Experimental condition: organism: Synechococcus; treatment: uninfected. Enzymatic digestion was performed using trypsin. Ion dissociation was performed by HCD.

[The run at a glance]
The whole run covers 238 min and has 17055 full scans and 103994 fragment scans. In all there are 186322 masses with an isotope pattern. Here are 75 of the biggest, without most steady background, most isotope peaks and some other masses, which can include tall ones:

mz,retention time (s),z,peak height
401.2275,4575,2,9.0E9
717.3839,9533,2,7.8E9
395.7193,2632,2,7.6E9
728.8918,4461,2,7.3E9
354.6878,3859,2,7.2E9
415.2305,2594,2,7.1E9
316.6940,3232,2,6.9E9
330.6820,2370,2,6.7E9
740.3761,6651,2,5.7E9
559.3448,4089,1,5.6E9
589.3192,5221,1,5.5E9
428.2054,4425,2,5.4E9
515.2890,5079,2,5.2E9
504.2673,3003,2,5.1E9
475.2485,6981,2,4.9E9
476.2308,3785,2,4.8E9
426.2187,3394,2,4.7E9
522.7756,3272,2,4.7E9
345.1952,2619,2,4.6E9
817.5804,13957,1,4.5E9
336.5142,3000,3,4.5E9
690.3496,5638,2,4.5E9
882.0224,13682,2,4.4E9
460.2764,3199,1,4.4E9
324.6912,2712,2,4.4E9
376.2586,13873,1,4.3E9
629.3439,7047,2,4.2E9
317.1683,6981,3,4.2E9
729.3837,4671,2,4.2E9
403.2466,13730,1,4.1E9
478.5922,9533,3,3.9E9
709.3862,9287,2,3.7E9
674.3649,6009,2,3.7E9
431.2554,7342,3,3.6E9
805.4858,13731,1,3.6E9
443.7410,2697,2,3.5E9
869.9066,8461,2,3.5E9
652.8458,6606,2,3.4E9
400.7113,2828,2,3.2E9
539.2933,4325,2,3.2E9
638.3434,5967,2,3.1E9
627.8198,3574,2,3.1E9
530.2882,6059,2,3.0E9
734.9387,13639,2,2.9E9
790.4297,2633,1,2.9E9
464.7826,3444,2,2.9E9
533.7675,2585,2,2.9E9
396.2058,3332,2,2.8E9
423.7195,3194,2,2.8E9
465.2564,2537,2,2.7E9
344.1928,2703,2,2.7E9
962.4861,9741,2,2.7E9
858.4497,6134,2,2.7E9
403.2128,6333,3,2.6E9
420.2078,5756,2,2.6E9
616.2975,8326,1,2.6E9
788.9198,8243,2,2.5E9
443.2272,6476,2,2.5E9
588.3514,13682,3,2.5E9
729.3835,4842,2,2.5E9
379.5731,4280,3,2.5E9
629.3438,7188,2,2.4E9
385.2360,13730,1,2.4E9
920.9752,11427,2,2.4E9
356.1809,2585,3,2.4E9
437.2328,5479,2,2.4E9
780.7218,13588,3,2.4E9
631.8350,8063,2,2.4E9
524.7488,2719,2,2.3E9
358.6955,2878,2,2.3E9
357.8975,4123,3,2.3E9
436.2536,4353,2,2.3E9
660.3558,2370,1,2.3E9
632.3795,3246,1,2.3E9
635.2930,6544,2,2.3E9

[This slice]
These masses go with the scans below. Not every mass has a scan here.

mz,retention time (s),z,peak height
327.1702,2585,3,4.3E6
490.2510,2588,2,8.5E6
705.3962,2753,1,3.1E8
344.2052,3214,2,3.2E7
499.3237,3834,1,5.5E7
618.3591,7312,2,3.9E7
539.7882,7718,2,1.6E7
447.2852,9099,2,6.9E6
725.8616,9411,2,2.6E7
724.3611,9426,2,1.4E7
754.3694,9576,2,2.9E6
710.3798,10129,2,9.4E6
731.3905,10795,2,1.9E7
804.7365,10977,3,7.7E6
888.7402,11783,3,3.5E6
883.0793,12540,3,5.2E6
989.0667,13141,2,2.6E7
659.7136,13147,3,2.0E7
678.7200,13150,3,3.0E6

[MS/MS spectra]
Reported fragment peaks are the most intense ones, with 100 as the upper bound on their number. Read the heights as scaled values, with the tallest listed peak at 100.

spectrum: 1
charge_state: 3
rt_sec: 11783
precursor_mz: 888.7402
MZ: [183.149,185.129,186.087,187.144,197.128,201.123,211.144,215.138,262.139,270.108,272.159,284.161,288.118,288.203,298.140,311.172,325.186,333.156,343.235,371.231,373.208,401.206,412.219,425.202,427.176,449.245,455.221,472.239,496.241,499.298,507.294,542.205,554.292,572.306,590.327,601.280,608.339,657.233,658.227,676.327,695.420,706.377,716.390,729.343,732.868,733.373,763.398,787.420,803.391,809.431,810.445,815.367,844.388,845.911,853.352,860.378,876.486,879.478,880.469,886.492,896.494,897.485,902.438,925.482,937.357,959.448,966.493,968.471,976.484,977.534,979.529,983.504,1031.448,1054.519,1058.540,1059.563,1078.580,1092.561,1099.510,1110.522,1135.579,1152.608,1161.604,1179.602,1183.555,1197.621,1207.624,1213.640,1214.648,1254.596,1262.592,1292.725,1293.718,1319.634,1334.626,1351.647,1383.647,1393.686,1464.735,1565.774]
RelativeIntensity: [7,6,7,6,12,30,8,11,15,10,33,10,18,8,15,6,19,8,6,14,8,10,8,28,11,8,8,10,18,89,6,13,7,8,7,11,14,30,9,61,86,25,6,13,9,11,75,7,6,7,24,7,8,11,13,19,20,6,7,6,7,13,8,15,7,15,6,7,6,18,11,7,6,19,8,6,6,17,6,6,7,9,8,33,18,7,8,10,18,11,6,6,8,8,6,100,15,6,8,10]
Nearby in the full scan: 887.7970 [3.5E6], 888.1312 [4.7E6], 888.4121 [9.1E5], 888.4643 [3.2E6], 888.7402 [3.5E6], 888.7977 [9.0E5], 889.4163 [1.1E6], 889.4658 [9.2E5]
Assigned peaks:
- y2, 262.14
- b3-H2O, 270.11
- internal-TLG, 272.16
- b3, 288.12
- a4, 373.21
- b4, 401.21
- y3, 425.20
- b5, 472.24
- y4, 496.24
- b6, 601.28
- y6, 706.38
- b7, 729.34
- y7, 763.40
- y15-H2O^2+, 815.37
- y16-NH3^2+, 844.39
- b8, 860.38
- y8, 876.49
- y17^2+, 902.44
- b9, 959.45
- y9, 977.53
- y10, 1092.56
- b11-H2O, 1099.51
- y11, 1179.60
- b12-H2O, 1262.59
- y13, 1383.65
Interpretation: ATDLAEQMVGTYGM(+15.99)SDTLGPLAYDK with an M+1 precursor
Confidence: 0.90

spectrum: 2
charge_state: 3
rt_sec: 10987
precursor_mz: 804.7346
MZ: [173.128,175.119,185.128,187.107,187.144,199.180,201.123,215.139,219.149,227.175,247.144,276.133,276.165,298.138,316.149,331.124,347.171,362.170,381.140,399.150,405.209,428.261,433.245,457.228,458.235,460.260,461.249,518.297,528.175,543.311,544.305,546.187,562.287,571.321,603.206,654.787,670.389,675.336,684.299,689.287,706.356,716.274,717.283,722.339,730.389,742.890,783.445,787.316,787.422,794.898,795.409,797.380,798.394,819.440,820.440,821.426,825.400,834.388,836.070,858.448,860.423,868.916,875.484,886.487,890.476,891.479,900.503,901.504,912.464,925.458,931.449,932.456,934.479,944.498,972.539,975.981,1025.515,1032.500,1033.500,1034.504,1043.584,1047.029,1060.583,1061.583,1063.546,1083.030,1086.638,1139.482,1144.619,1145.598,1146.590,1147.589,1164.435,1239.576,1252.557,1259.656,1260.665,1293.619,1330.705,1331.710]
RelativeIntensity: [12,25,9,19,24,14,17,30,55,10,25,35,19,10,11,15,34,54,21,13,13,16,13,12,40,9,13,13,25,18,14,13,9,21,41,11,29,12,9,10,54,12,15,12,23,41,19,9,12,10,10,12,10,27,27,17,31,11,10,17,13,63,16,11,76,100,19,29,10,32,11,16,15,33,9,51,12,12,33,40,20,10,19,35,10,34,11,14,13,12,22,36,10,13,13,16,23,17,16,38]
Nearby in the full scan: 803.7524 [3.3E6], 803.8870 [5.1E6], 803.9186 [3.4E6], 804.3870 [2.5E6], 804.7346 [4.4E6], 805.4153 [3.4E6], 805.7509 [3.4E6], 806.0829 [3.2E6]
Assigned peaks:
- a2, 219.15
- b2, 247.14
- internal-DVT-H2O, 298.14
- internal-DVT, 316.15
- internal-SGAD, 331.12
- b3, 362.17
- b5, 562.29
- precursor-H2O^3+, 798.39
- y15^2+, 825.40
- y16^2+, 868.92
- y17^2+, 925.46
- y8, 944.50
- y18^2+, 975.98
- y19^2+, 1025.52
- y20^2+, 1083.03
Interpretation: FVDVTISGADFTDVPMRGDQLK with an M+1 precursor
Confidence: 0.99

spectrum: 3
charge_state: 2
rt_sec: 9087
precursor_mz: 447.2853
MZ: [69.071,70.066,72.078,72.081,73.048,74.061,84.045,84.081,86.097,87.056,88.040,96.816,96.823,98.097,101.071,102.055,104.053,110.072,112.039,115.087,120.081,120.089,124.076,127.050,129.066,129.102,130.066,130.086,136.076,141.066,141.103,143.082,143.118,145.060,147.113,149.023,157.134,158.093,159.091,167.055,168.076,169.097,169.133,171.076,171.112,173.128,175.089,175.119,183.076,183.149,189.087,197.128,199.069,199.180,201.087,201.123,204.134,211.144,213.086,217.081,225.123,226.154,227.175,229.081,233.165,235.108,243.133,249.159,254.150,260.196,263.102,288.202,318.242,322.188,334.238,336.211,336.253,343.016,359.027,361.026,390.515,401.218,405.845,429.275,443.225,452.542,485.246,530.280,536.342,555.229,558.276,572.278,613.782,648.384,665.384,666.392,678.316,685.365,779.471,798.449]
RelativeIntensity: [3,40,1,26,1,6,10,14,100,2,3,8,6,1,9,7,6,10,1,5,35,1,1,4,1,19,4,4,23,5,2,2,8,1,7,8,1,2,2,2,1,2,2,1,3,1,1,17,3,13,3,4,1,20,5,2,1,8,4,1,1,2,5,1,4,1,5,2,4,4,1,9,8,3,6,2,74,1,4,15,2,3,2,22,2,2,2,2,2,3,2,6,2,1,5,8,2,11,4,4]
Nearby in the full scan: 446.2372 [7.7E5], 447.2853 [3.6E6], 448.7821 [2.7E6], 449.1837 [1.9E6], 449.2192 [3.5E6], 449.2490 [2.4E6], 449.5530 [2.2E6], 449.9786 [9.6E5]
Assigned peaks: nothing assigned
Interpretation: none found

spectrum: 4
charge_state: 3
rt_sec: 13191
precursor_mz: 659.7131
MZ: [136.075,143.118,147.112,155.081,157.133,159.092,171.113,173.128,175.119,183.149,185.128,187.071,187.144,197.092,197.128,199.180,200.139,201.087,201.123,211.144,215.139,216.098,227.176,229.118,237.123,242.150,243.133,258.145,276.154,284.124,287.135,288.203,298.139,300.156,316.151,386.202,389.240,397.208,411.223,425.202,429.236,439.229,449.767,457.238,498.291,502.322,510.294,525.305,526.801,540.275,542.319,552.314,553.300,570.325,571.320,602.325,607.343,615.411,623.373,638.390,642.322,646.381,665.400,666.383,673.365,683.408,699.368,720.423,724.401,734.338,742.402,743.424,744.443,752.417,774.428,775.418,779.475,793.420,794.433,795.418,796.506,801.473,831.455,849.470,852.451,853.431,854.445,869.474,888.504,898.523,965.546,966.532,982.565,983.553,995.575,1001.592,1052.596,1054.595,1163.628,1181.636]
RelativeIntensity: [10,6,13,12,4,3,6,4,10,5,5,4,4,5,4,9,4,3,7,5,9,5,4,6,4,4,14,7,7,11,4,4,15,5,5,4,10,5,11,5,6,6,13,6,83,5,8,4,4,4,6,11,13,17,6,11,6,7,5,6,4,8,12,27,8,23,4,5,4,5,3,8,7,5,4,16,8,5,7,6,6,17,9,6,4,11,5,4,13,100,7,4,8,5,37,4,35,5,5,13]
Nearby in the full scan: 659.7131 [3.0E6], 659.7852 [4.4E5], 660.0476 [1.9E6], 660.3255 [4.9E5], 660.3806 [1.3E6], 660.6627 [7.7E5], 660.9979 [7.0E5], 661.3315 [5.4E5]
Assigned peaks:
- a2, 143.12
- y1, 147.11
- internal-GP, 155.08
- internal-AL-CO, 157.13
- b2, 171.11
- internal-AL, 185.13
- internal-EG, 187.07
- internal-LL-CO, 199.18
- internal-LE-CO, 215.14
- internal-NT, 216.10
- internal-LL, 227.18
- internal-LE, 243.13
- y2-H2O, 258.15
- y2, 276.15
- internal-EGP, 284.12
- internal-NTA, 287.14
- internal-LEG, 300.16
- internal-GLNT, 386.20
- y3, 389.24
- internal-LEGP, 397.21
- y8^2+, 449.77
- y9^2+, 498.29
- y4, 502.32
- internal-PGELL, 510.29
- y10^2+, 526.80
- b6-H2O, 552.31
- b6-NH3, 553.30
- b6, 570.33
- internal-PPGELL, 607.34
- y5, 615.41
- internal-PGELLI, 623.37
- b7-H2O, 665.40
- b7-NH3, 666.38
- b7, 683.41
- y6, 744.44
- b8-NH3, 779.48
- y7, 801.47
- y8, 898.52
- b10, 982.57
- y9, 995.58
- y10, 1052.60
- y11-H2O, 1163.63
- y11, 1181.64
Interpretation: IGLNTALLEGPPGELLIEK
Confidence: 0.99

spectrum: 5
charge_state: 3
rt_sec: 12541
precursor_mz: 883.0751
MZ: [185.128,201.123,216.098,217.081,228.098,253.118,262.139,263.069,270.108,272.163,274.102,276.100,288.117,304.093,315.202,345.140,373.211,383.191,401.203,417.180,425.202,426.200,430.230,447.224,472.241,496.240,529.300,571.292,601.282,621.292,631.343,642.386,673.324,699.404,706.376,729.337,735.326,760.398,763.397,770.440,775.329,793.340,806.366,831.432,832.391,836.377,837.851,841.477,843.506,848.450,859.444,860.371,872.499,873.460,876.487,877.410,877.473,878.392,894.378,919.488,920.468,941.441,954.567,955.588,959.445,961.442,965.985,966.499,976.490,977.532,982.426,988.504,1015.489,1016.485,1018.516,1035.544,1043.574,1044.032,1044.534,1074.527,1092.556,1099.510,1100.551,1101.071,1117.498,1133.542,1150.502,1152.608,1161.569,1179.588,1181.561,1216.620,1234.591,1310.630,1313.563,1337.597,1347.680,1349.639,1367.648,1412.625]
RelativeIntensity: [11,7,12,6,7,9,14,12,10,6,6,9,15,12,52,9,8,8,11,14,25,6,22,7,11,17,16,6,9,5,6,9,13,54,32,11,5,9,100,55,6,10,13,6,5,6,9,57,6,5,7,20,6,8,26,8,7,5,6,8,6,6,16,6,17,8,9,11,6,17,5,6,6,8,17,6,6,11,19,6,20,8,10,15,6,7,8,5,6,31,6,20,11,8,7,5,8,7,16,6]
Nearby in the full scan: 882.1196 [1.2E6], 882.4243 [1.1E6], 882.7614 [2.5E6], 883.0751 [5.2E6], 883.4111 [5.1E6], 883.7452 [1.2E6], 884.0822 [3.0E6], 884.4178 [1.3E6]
Assigned peaks:
- internal-LA, 185.13
- internal-TD, 217.08
- y2, 262.14
- b3-H2O, 270.11
- internal-GMS, 276.10
- b3, 288.12
- a4, 373.21
- b4-H2O, 383.19
- b4, 401.20
- y3, 425.20
- y8-NH3^2+, 430.23
- b5, 472.24
- y4, 496.24
- b6, 601.28
- y6, 706.38
- b7, 729.34
- y7, 763.40
- y16-NH3^2+, 836.38
- y8, 876.49
- precursor-NH3^3+, 877.41
- b9-H2O, 941.44
- b9, 959.45
- y9, 977.53
- y10, 1092.56
- b11-H2O, 1099.51
- y11-H2O, 1161.57
- y11, 1179.59
- y12, 1310.63
- b13, 1337.60
- y13-H2O, 1349.64
- y13, 1367.65
Interpretation: ATDLAEQMVGTYGMSDTLGPLAYDK
Confidence: 0.90

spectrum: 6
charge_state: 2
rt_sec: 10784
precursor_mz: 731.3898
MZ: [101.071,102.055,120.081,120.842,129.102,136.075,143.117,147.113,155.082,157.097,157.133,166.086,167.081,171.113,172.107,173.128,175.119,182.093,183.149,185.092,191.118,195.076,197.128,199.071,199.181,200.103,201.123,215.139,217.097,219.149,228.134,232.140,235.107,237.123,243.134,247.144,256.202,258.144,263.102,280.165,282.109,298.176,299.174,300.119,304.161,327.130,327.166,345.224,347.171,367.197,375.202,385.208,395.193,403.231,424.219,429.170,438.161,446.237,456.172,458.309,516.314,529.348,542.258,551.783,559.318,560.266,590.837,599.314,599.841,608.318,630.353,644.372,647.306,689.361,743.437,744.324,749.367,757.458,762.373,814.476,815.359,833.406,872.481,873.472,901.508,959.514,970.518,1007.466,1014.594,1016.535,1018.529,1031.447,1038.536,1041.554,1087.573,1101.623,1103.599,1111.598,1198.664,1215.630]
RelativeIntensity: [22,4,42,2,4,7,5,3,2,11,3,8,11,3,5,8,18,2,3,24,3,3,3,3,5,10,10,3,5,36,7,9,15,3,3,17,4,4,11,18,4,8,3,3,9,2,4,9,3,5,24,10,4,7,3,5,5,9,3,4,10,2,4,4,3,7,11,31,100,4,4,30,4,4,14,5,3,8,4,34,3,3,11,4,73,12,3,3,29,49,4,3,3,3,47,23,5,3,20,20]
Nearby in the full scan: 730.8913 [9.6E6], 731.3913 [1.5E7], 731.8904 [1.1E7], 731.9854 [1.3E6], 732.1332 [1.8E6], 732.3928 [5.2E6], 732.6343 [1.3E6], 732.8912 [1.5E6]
Assigned peaks:
- imm(Q), 101.07
- imm(E), 102.06
- imm(F), 120.08
- y1, 175.12
- a2, 219.15
- y2, 232.14
- b2, 247.14
- y3, 345.22
- b3, 375.20
- b4, 446.24
- y4, 458.31
- y5, 529.35
- y12-H2O^2+, 599.31
- y12^2+, 608.32
- y6, 644.37
- y7, 743.44
- y8, 872.48
- y9, 959.51
- y10, 1016.54
- y11, 1087.57
- y12, 1215.63
Interpretation: FVQAGSEVS(+27.99)ALLGR
Confidence: 0.90

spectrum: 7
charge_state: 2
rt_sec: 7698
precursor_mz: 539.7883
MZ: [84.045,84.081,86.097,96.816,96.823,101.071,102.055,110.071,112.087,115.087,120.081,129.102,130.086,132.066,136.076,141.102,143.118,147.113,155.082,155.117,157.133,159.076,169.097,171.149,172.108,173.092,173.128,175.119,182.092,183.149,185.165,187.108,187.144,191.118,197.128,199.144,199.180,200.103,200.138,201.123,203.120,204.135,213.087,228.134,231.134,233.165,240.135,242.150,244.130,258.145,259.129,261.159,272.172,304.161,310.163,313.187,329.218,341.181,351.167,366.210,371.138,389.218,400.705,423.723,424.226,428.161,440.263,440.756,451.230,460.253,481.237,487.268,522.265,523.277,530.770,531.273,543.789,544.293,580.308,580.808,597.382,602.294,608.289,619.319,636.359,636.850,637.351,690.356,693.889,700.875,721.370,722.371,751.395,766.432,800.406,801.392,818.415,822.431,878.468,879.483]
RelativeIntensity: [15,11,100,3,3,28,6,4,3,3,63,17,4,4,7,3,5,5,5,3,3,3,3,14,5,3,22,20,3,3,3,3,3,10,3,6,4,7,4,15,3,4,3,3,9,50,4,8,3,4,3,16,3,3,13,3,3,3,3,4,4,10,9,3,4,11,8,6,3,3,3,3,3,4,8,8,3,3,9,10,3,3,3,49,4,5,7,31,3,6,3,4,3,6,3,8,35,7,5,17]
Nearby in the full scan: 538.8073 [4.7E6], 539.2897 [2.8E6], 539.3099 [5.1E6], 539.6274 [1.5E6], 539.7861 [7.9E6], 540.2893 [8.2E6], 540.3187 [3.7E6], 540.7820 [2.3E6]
Assigned peaks:
- imm(E-H2O), 84.05
- imm(L/I), 86.10
- imm(Q), 101.07
- imm(E), 102.06
- imm(R-NH3), 112.09
- imm(F), 120.08
- internal-AP-CO, 141.10
- internal-AP, 169.10
- internal-QA-CO, 172.11
- y1, 175.12
- internal-QA, 200.10
- a2, 233.17
- internal-APA, 240.14
- internal-LQ, 242.15
- b2, 261.16
- y2, 304.16
- y5^2+, 310.16
- internal-LQA, 313.19
- b3, 389.22
- y7-H2O^2+, 400.71
- y3, 451.23
- b4, 460.25
- y4, 522.27
- precursor-NH3^2+, 531.27
- y5-NH3, 602.29
- y5, 619.32
- y6, 690.36
- y7-H2O, 800.41
- y7-NH3, 801.39
- y7, 818.42
Interpretation: FLQAPAFER
Confidence: 0.99
Probably co-isolated: ISGVLWAM(+15.99)GK, 2+, precursor 539.29. Ions: y1 147.11, b2 201.12, y2 204.14, b3 258.15, y3 351.17, y5 608.29, y6 721.37

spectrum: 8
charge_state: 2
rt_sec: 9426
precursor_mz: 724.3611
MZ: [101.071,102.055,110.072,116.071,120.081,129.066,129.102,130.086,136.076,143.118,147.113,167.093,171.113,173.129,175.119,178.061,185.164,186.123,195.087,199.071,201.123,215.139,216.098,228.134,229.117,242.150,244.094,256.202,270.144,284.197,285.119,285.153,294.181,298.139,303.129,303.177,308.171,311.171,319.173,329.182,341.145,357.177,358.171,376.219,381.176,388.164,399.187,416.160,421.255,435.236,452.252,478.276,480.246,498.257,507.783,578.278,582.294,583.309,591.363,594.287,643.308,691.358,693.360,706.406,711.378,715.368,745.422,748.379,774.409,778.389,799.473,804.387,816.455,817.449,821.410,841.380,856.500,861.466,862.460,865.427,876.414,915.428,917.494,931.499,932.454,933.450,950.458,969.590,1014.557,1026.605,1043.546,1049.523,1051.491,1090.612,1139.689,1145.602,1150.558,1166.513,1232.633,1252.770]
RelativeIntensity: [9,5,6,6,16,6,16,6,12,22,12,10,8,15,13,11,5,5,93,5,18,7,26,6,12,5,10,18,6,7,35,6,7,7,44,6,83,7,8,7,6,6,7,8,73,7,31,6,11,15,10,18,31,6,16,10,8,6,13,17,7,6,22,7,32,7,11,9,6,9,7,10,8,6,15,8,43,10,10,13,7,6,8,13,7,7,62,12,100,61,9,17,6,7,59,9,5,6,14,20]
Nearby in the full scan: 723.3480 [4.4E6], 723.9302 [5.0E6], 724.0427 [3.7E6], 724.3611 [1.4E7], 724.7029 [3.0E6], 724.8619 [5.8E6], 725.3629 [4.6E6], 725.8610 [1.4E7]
Assigned peaks:
- imm(Q), 101.07
- imm(E), 102.06
- imm(F), 120.08
- y1-H2O, 129.10
- y1-NH3, 130.09
- y1, 147.11
- b2, 199.07
- a3, 270.14
- y2, 294.18
- b3, 298.14
- internal-VEQ, 357.18
- b4-H2O, 381.18
- b4, 399.19
- y4, 480.25
- b5, 498.26
- y5, 594.29
- y6, 693.36
- y7-NH3, 804.39
- y7, 821.41
- y8-H2O, 932.45
- y8-H2O 13C, 933.45
- y8, 950.46
- y9, 1049.52
Interpretation: (-17.03)-QSVTVEQVNDAFK
Confidence: 0.90

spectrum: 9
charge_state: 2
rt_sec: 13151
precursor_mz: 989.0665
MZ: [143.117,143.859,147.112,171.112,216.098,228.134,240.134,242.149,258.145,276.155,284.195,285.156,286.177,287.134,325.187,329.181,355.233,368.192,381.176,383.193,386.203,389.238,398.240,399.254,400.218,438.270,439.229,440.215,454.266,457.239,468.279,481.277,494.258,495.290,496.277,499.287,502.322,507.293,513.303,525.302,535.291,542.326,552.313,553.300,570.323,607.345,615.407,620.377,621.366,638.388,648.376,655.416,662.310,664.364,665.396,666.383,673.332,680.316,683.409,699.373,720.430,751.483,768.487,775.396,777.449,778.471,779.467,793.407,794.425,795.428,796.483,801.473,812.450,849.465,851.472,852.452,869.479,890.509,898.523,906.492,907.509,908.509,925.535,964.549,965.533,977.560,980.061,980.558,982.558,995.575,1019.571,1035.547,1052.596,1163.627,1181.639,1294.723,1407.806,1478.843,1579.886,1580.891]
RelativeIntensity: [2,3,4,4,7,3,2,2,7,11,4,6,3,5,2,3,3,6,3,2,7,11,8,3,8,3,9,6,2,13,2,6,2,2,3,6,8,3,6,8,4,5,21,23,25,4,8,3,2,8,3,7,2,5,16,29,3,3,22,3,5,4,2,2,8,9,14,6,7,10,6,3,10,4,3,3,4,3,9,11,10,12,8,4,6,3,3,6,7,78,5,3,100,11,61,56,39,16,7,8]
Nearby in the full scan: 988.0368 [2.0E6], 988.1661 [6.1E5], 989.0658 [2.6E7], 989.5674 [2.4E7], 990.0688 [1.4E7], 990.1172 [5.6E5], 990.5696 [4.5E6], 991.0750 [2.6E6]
Same neutral mass as scan 4, in a different charge state. The peaks in common include that scan's y3, y4, y5, y7, y8, y9, y10 and y11.
Assigned peaks:
- a2, 143.12
- y1, 147.11
- b2, 171.11
- internal-NT, 216.10
- internal-LN, 228.13
- y2-H2O, 258.15
- y2, 276.16
- b3, 284.20
- internal-GLN, 285.16
- internal-TAL, 286.18
- internal-NTA, 287.13
- internal-LNT, 329.18
- internal-EGPP, 381.18
- internal-GLNT, 386.20
- y3, 389.24
- b4, 398.24
- internal-LNTA, 400.22
- b5-H2O, 481.28
- internal-PPGEL, 494.26
- b5, 499.29
- y4, 502.32
- a6, 542.33
- b6-H2O, 552.31
- b6-NH3, 553.30
- b6, 570.32
- internal-PPGELL, 607.35
- y5, 615.41
- a7, 655.42
- b7-H2O, 665.40
- b7-NH3, 666.38
- b7, 683.41
- b8-NH3, 779.47
- y7, 801.47
- y8, 898.52
- b9-NH3, 908.51
- b9, 925.54
- b10-H2O, 964.55
- b10-NH3, 965.53
- y9-H2O, 977.56
- precursor-H2O^2+, 980.06
- precursor-NH3^2+, 980.56
- b10, 982.56
- y9, 995.58
- y10, 1052.60
- y11-H2O, 1163.63
- y11, 1181.64
- y12, 1294.72
- y13, 1407.81
- y14, 1478.84
- y15, 1579.89
- y15 13C, 1580.89
Interpretation: IGLNTALLEGPPGELLIEK
Confidence: 0.99

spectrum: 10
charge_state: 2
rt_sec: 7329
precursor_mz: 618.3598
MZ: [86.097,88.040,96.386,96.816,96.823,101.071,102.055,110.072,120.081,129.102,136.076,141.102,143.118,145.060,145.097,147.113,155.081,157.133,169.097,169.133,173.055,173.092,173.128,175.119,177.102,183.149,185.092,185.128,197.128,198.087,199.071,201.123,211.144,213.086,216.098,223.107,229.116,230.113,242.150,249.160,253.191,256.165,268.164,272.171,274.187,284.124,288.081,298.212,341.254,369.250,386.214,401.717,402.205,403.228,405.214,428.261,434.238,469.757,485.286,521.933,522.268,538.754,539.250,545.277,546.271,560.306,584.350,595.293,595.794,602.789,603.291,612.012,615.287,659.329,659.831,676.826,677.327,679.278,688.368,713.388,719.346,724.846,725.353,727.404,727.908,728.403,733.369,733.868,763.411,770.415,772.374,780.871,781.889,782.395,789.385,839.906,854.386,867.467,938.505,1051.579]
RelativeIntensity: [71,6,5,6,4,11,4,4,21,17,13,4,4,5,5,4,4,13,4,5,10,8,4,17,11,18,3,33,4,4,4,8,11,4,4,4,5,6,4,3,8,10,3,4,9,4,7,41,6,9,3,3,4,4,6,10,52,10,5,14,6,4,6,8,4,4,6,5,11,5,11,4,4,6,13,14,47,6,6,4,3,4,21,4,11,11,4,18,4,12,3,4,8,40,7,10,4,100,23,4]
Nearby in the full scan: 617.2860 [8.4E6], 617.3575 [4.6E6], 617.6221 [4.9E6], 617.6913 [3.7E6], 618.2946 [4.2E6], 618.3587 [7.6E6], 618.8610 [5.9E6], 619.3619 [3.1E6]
Assigned peaks:
- imm(L/I), 86.10
- imm(E), 102.06
- a2, 157.13
- y1, 175.12
- b2, 185.13
- internal-AIA, 256.17
- y2, 272.17
- internal-PGE, 284.12
- b3, 298.21
- a4, 341.25
- b4, 369.25
- y3, 386.21
- y8^2+, 434.24
- y9^2+, 469.76
- y4, 485.29
- y5, 584.35
- y6, 713.39
- y7, 770.42
- y8, 867.47
- y9, 938.51
- y10, 1051.58
Interpretation: LAIAPGEVVNPR
Confidence: 0.99

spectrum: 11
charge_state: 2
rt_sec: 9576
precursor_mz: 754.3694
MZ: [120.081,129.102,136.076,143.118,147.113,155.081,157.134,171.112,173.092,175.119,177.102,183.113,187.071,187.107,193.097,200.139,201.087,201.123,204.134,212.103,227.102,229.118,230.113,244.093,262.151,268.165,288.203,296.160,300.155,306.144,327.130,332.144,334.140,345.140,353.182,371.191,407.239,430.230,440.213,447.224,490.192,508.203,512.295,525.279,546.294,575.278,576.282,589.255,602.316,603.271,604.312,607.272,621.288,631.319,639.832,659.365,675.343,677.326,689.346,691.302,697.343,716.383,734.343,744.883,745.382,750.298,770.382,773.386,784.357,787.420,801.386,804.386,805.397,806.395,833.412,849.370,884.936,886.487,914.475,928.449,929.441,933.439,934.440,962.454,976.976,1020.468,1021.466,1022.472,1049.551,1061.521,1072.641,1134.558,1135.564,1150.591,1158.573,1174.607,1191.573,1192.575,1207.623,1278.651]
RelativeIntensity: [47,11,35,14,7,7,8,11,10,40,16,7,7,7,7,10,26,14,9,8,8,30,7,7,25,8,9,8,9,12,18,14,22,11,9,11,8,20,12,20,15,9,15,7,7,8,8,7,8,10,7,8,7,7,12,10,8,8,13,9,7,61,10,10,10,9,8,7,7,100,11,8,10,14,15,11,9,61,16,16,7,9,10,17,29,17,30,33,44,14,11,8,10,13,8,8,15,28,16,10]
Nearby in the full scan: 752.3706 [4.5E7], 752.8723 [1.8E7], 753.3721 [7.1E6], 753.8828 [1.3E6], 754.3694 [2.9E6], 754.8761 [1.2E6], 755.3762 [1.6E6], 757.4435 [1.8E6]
Assigned peaks:
- imm(F), 120.08
- y1, 175.12
- a1, 177.10
- a2, 306.14
- b2, 334.14
- b3, 447.22
- b4, 546.29
- y7, 750.30
- y8, 849.37
- y9, 962.45
- y10, 1061.52
- y11, 1174.61
Interpretation: (+57.02)-FELVLVNDGSSDR
Confidence: 0.60
Runners-up: FE(+57.02)LVLVNDGSSDR (confidence 0.10)
Positional isomers that this scan does not fully resolve.

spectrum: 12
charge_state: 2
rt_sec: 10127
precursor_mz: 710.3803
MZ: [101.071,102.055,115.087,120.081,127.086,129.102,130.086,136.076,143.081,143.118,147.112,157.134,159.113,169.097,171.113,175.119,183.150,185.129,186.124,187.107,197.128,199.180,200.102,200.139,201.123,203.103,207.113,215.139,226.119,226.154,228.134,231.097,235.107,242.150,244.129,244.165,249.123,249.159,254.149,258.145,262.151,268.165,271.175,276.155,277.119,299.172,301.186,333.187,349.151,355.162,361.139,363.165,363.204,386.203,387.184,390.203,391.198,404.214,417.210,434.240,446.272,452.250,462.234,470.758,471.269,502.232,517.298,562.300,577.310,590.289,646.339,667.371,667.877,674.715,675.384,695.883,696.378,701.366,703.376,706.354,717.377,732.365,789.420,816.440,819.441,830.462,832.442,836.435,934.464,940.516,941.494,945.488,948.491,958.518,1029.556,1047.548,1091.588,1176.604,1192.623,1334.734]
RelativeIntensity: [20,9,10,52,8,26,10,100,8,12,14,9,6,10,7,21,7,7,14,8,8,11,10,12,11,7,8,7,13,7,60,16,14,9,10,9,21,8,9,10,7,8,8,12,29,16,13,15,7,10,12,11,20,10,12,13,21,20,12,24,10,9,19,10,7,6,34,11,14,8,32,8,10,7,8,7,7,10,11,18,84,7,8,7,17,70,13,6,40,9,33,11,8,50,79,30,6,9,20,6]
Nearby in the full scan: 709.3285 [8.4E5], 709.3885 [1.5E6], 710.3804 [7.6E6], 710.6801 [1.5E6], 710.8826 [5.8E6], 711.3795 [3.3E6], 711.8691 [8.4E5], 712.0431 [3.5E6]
Assigned peaks:
- imm(Q), 101.07
- imm(E), 102.06
- y1-H2O, 129.10
- y1-NH3, 130.09
- imm(Y), 136.08
- internal-GL-CO, 143.12
- y1, 147.11
- internal-LA-CO, 157.13
- internal-GL, 171.11
- internal-LA, 185.13
- internal-AQ, 200.10
- a3, 200.14
- internal-YA-CO, 207.11
- b3, 228.13
- internal-YA, 235.11
- internal-QL, 242.15
- y2-H2O, 258.15
- y2, 276.16
- internal-YAQ, 363.17
- a4, 363.20
- y3-H2O, 386.20
- y3-NH3, 387.18
- b4, 391.20
- y3, 404.21
- a5, 434.24
- b5, 462.23
- y8-H2O^2+, 470.76
- y4, 517.30
- a6, 562.30
- b6, 590.29
- y5, 646.34
- a7, 675.38
- precursor-H2O^2+, 701.37
- b7, 703.38
- y6, 717.38
- y7, 830.46
- y8-H2O, 940.52
- y8-NH3, 941.49
- y8, 958.52
- y9, 1029.56
- y10, 1192.62
Interpretation: GGLYAQLAELQEK
Confidence: 0.99

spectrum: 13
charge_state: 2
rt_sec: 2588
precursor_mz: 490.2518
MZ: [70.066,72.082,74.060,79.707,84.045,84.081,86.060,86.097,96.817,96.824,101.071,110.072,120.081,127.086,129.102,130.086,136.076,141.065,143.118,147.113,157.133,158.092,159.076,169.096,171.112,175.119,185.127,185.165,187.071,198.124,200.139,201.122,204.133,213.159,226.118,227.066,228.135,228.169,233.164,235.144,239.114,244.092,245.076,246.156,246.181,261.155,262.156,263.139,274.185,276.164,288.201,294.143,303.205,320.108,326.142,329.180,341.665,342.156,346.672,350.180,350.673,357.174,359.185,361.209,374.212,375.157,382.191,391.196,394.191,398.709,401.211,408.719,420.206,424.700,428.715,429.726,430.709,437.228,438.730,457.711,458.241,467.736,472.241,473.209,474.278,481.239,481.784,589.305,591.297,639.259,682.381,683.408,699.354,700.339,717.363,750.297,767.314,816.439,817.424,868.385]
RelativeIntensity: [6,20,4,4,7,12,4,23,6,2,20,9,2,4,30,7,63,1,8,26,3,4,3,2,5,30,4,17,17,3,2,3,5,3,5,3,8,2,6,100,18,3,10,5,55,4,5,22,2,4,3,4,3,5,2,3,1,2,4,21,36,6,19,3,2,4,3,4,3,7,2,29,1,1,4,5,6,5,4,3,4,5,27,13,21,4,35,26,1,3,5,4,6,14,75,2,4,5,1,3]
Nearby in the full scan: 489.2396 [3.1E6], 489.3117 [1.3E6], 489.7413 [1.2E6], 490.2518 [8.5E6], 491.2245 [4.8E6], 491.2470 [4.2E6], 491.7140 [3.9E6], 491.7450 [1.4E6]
Assigned peaks:
- imm(V), 72.08
- imm(Q-NH3), 84.05
- imm(K-NH3), 84.08
- imm(Q), 101.07
- imm(Y), 136.08
- y1-NH3, 158.09
- y1, 175.12
- internal-VQ-CO, 200.14
- internal-VQ, 228.14
- a2, 235.14
- internal-QD, 244.09
- b2, 263.14
- y6-H2O^2+, 350.18
- y6-NH3^2+, 350.67
- y6^2+, 359.19
- b3, 391.20
- b7-H2O^2+, 394.19
- y7^2+, 408.72
- y4, 474.28
- y5, 589.31
- y6-H2O, 699.35
- y6-NH3, 700.34
- y6, 717.36
- y7, 816.44
Interpretation: YVQDGNKR
Confidence: 0.98

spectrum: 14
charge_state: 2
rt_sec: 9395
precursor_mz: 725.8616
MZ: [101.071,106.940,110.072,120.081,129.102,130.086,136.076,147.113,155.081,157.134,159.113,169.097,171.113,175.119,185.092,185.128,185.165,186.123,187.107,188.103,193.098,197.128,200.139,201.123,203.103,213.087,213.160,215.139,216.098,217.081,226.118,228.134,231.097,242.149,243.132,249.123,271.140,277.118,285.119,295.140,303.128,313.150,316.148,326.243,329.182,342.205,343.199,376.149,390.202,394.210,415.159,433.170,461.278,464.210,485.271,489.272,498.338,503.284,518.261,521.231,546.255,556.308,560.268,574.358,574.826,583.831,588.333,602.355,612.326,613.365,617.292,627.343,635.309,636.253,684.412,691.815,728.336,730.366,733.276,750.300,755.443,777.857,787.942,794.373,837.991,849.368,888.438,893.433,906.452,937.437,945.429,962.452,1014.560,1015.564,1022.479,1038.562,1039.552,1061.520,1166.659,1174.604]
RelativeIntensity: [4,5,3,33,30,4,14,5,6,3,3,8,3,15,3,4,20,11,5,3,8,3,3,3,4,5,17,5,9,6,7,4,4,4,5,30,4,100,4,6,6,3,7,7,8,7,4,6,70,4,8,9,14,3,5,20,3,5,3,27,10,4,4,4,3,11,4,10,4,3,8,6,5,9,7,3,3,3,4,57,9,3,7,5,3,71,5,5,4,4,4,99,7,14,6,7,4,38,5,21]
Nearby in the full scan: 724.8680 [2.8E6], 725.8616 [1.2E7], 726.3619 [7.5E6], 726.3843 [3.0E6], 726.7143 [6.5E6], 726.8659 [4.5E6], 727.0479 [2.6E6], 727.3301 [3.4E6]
Assigned peaks:
- imm(F), 120.08
- y1, 175.12
- internal-LV-CO, 185.17
- internal-LV, 213.16
- internal-EL-CO, 215.14
- internal-EL, 243.13
- a2, 249.12
- b2, 277.12
- internal-LVL, 326.24
- internal-ELV, 342.21
- b3, 390.20
- a4, 461.28
- y4, 464.21
- b4, 489.27
- y5, 521.23
- a5, 574.36
- b5, 602.36
- y6, 636.25
- y7-NH3, 733.28
- y7, 750.30
- y8, 849.37
- y9-NH3, 945.43
- y9, 962.45
- y10, 1061.52
- y11, 1174.60
Interpretation: FELVLVNDGSSDR
Confidence: 0.99

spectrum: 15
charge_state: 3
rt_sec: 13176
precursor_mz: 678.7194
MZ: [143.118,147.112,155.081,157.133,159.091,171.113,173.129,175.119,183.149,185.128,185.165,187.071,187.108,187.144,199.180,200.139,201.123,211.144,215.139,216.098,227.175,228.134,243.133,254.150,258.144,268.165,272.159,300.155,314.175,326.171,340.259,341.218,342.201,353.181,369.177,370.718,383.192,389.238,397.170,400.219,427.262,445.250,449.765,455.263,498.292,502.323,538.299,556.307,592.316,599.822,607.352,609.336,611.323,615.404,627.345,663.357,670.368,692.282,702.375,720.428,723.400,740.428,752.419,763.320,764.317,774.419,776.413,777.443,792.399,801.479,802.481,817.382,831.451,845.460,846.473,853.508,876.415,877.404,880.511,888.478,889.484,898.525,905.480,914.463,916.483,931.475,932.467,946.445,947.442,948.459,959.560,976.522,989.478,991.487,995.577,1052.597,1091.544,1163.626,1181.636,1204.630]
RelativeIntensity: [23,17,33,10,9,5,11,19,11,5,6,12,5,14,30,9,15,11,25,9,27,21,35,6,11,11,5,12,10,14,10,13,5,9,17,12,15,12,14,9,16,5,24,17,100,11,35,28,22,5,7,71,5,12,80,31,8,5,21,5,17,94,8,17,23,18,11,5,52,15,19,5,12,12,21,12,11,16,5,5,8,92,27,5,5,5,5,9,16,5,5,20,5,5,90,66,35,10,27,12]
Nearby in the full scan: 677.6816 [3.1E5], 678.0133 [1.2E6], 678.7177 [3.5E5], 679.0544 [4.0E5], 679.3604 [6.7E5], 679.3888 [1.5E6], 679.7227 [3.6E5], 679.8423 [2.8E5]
Relative to scan 9, the neutral mass is about 57.02 Da heavier. Shared peaks include that scan's y1, y3, y4, y5, y8, y9, y10 and y11. Shifted by that mass: scan 9's b2 to 228.13, b3 to 341.22, b4 to 455.26, b5 to 556.31, b6 to 627.35.
Assigned peaks:
- a1, 143.12
- y1, 147.11
- internal-GP, 155.08
- internal-AL-CO, 157.13
- b1, 171.11
- internal-AL, 185.13
- internal-EG, 187.07
- internal-LL-CO, 199.18
- a2, 200.14
- internal-LE-CO, 215.14
- internal-NT, 216.10
- internal-LL, 227.18
- b2, 228.13
- internal-LE, 243.13
- y2-H2O, 258.14
- internal-LEG, 300.16
- internal-LLI, 340.26
- b3, 341.22
- y3, 389.24
- internal-LNTA, 400.22
- y8^2+, 449.77
- b4, 455.26
- y9^2+, 498.29
- y4, 502.32
- b5-H2O, 538.30
- b5, 556.31
- b6-H2O, 609.34
- y5, 615.40
- b6, 627.35
- b7-NH3, 723.40
- b7, 740.43
- b8, 853.51
- y8-H2O, 880.51
- y8, 898.53
- y9, 995.58
- y10, 1052.60
- y11-H2O, 1163.63
- y11, 1181.64
Interpretation: (+57.02)-IGLNTALLEGPPGELLIEK
Confidence: 0.90

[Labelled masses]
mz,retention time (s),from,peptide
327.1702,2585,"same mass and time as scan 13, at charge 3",YVQDGNKR
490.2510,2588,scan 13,YVQDGNKR
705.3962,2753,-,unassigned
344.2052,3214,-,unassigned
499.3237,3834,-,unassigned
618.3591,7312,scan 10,LAIAPGEVVNPR
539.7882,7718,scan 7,FLQAPAFER
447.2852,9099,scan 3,unassigned
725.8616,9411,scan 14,FELVLVNDGSSDR
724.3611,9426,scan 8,(-17.03)-QSVTVEQVNDAFK
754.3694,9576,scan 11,(+57.02)-FELVLVNDGSSDR (uncertain)
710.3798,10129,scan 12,GGLYAQLAELQEK
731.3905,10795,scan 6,FVQAGSEVS(+27.99)ALLGR
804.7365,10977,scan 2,FVDVTISGADFTDVPMRGDQLK with an M+1 precursor
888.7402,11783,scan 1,ATDLAEQMVGTYGM(+15.99)SDTLGPLAYDK with an M+1 precursor
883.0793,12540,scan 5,ATDLAEQMVGTYGMSDTLGPLAYDK
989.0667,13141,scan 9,IGLNTALLEGPPGELLIEK
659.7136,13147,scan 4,IGLNTALLEGPPGELLIEK
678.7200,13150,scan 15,(+57.02)-IGLNTALLEGPPGELLIEK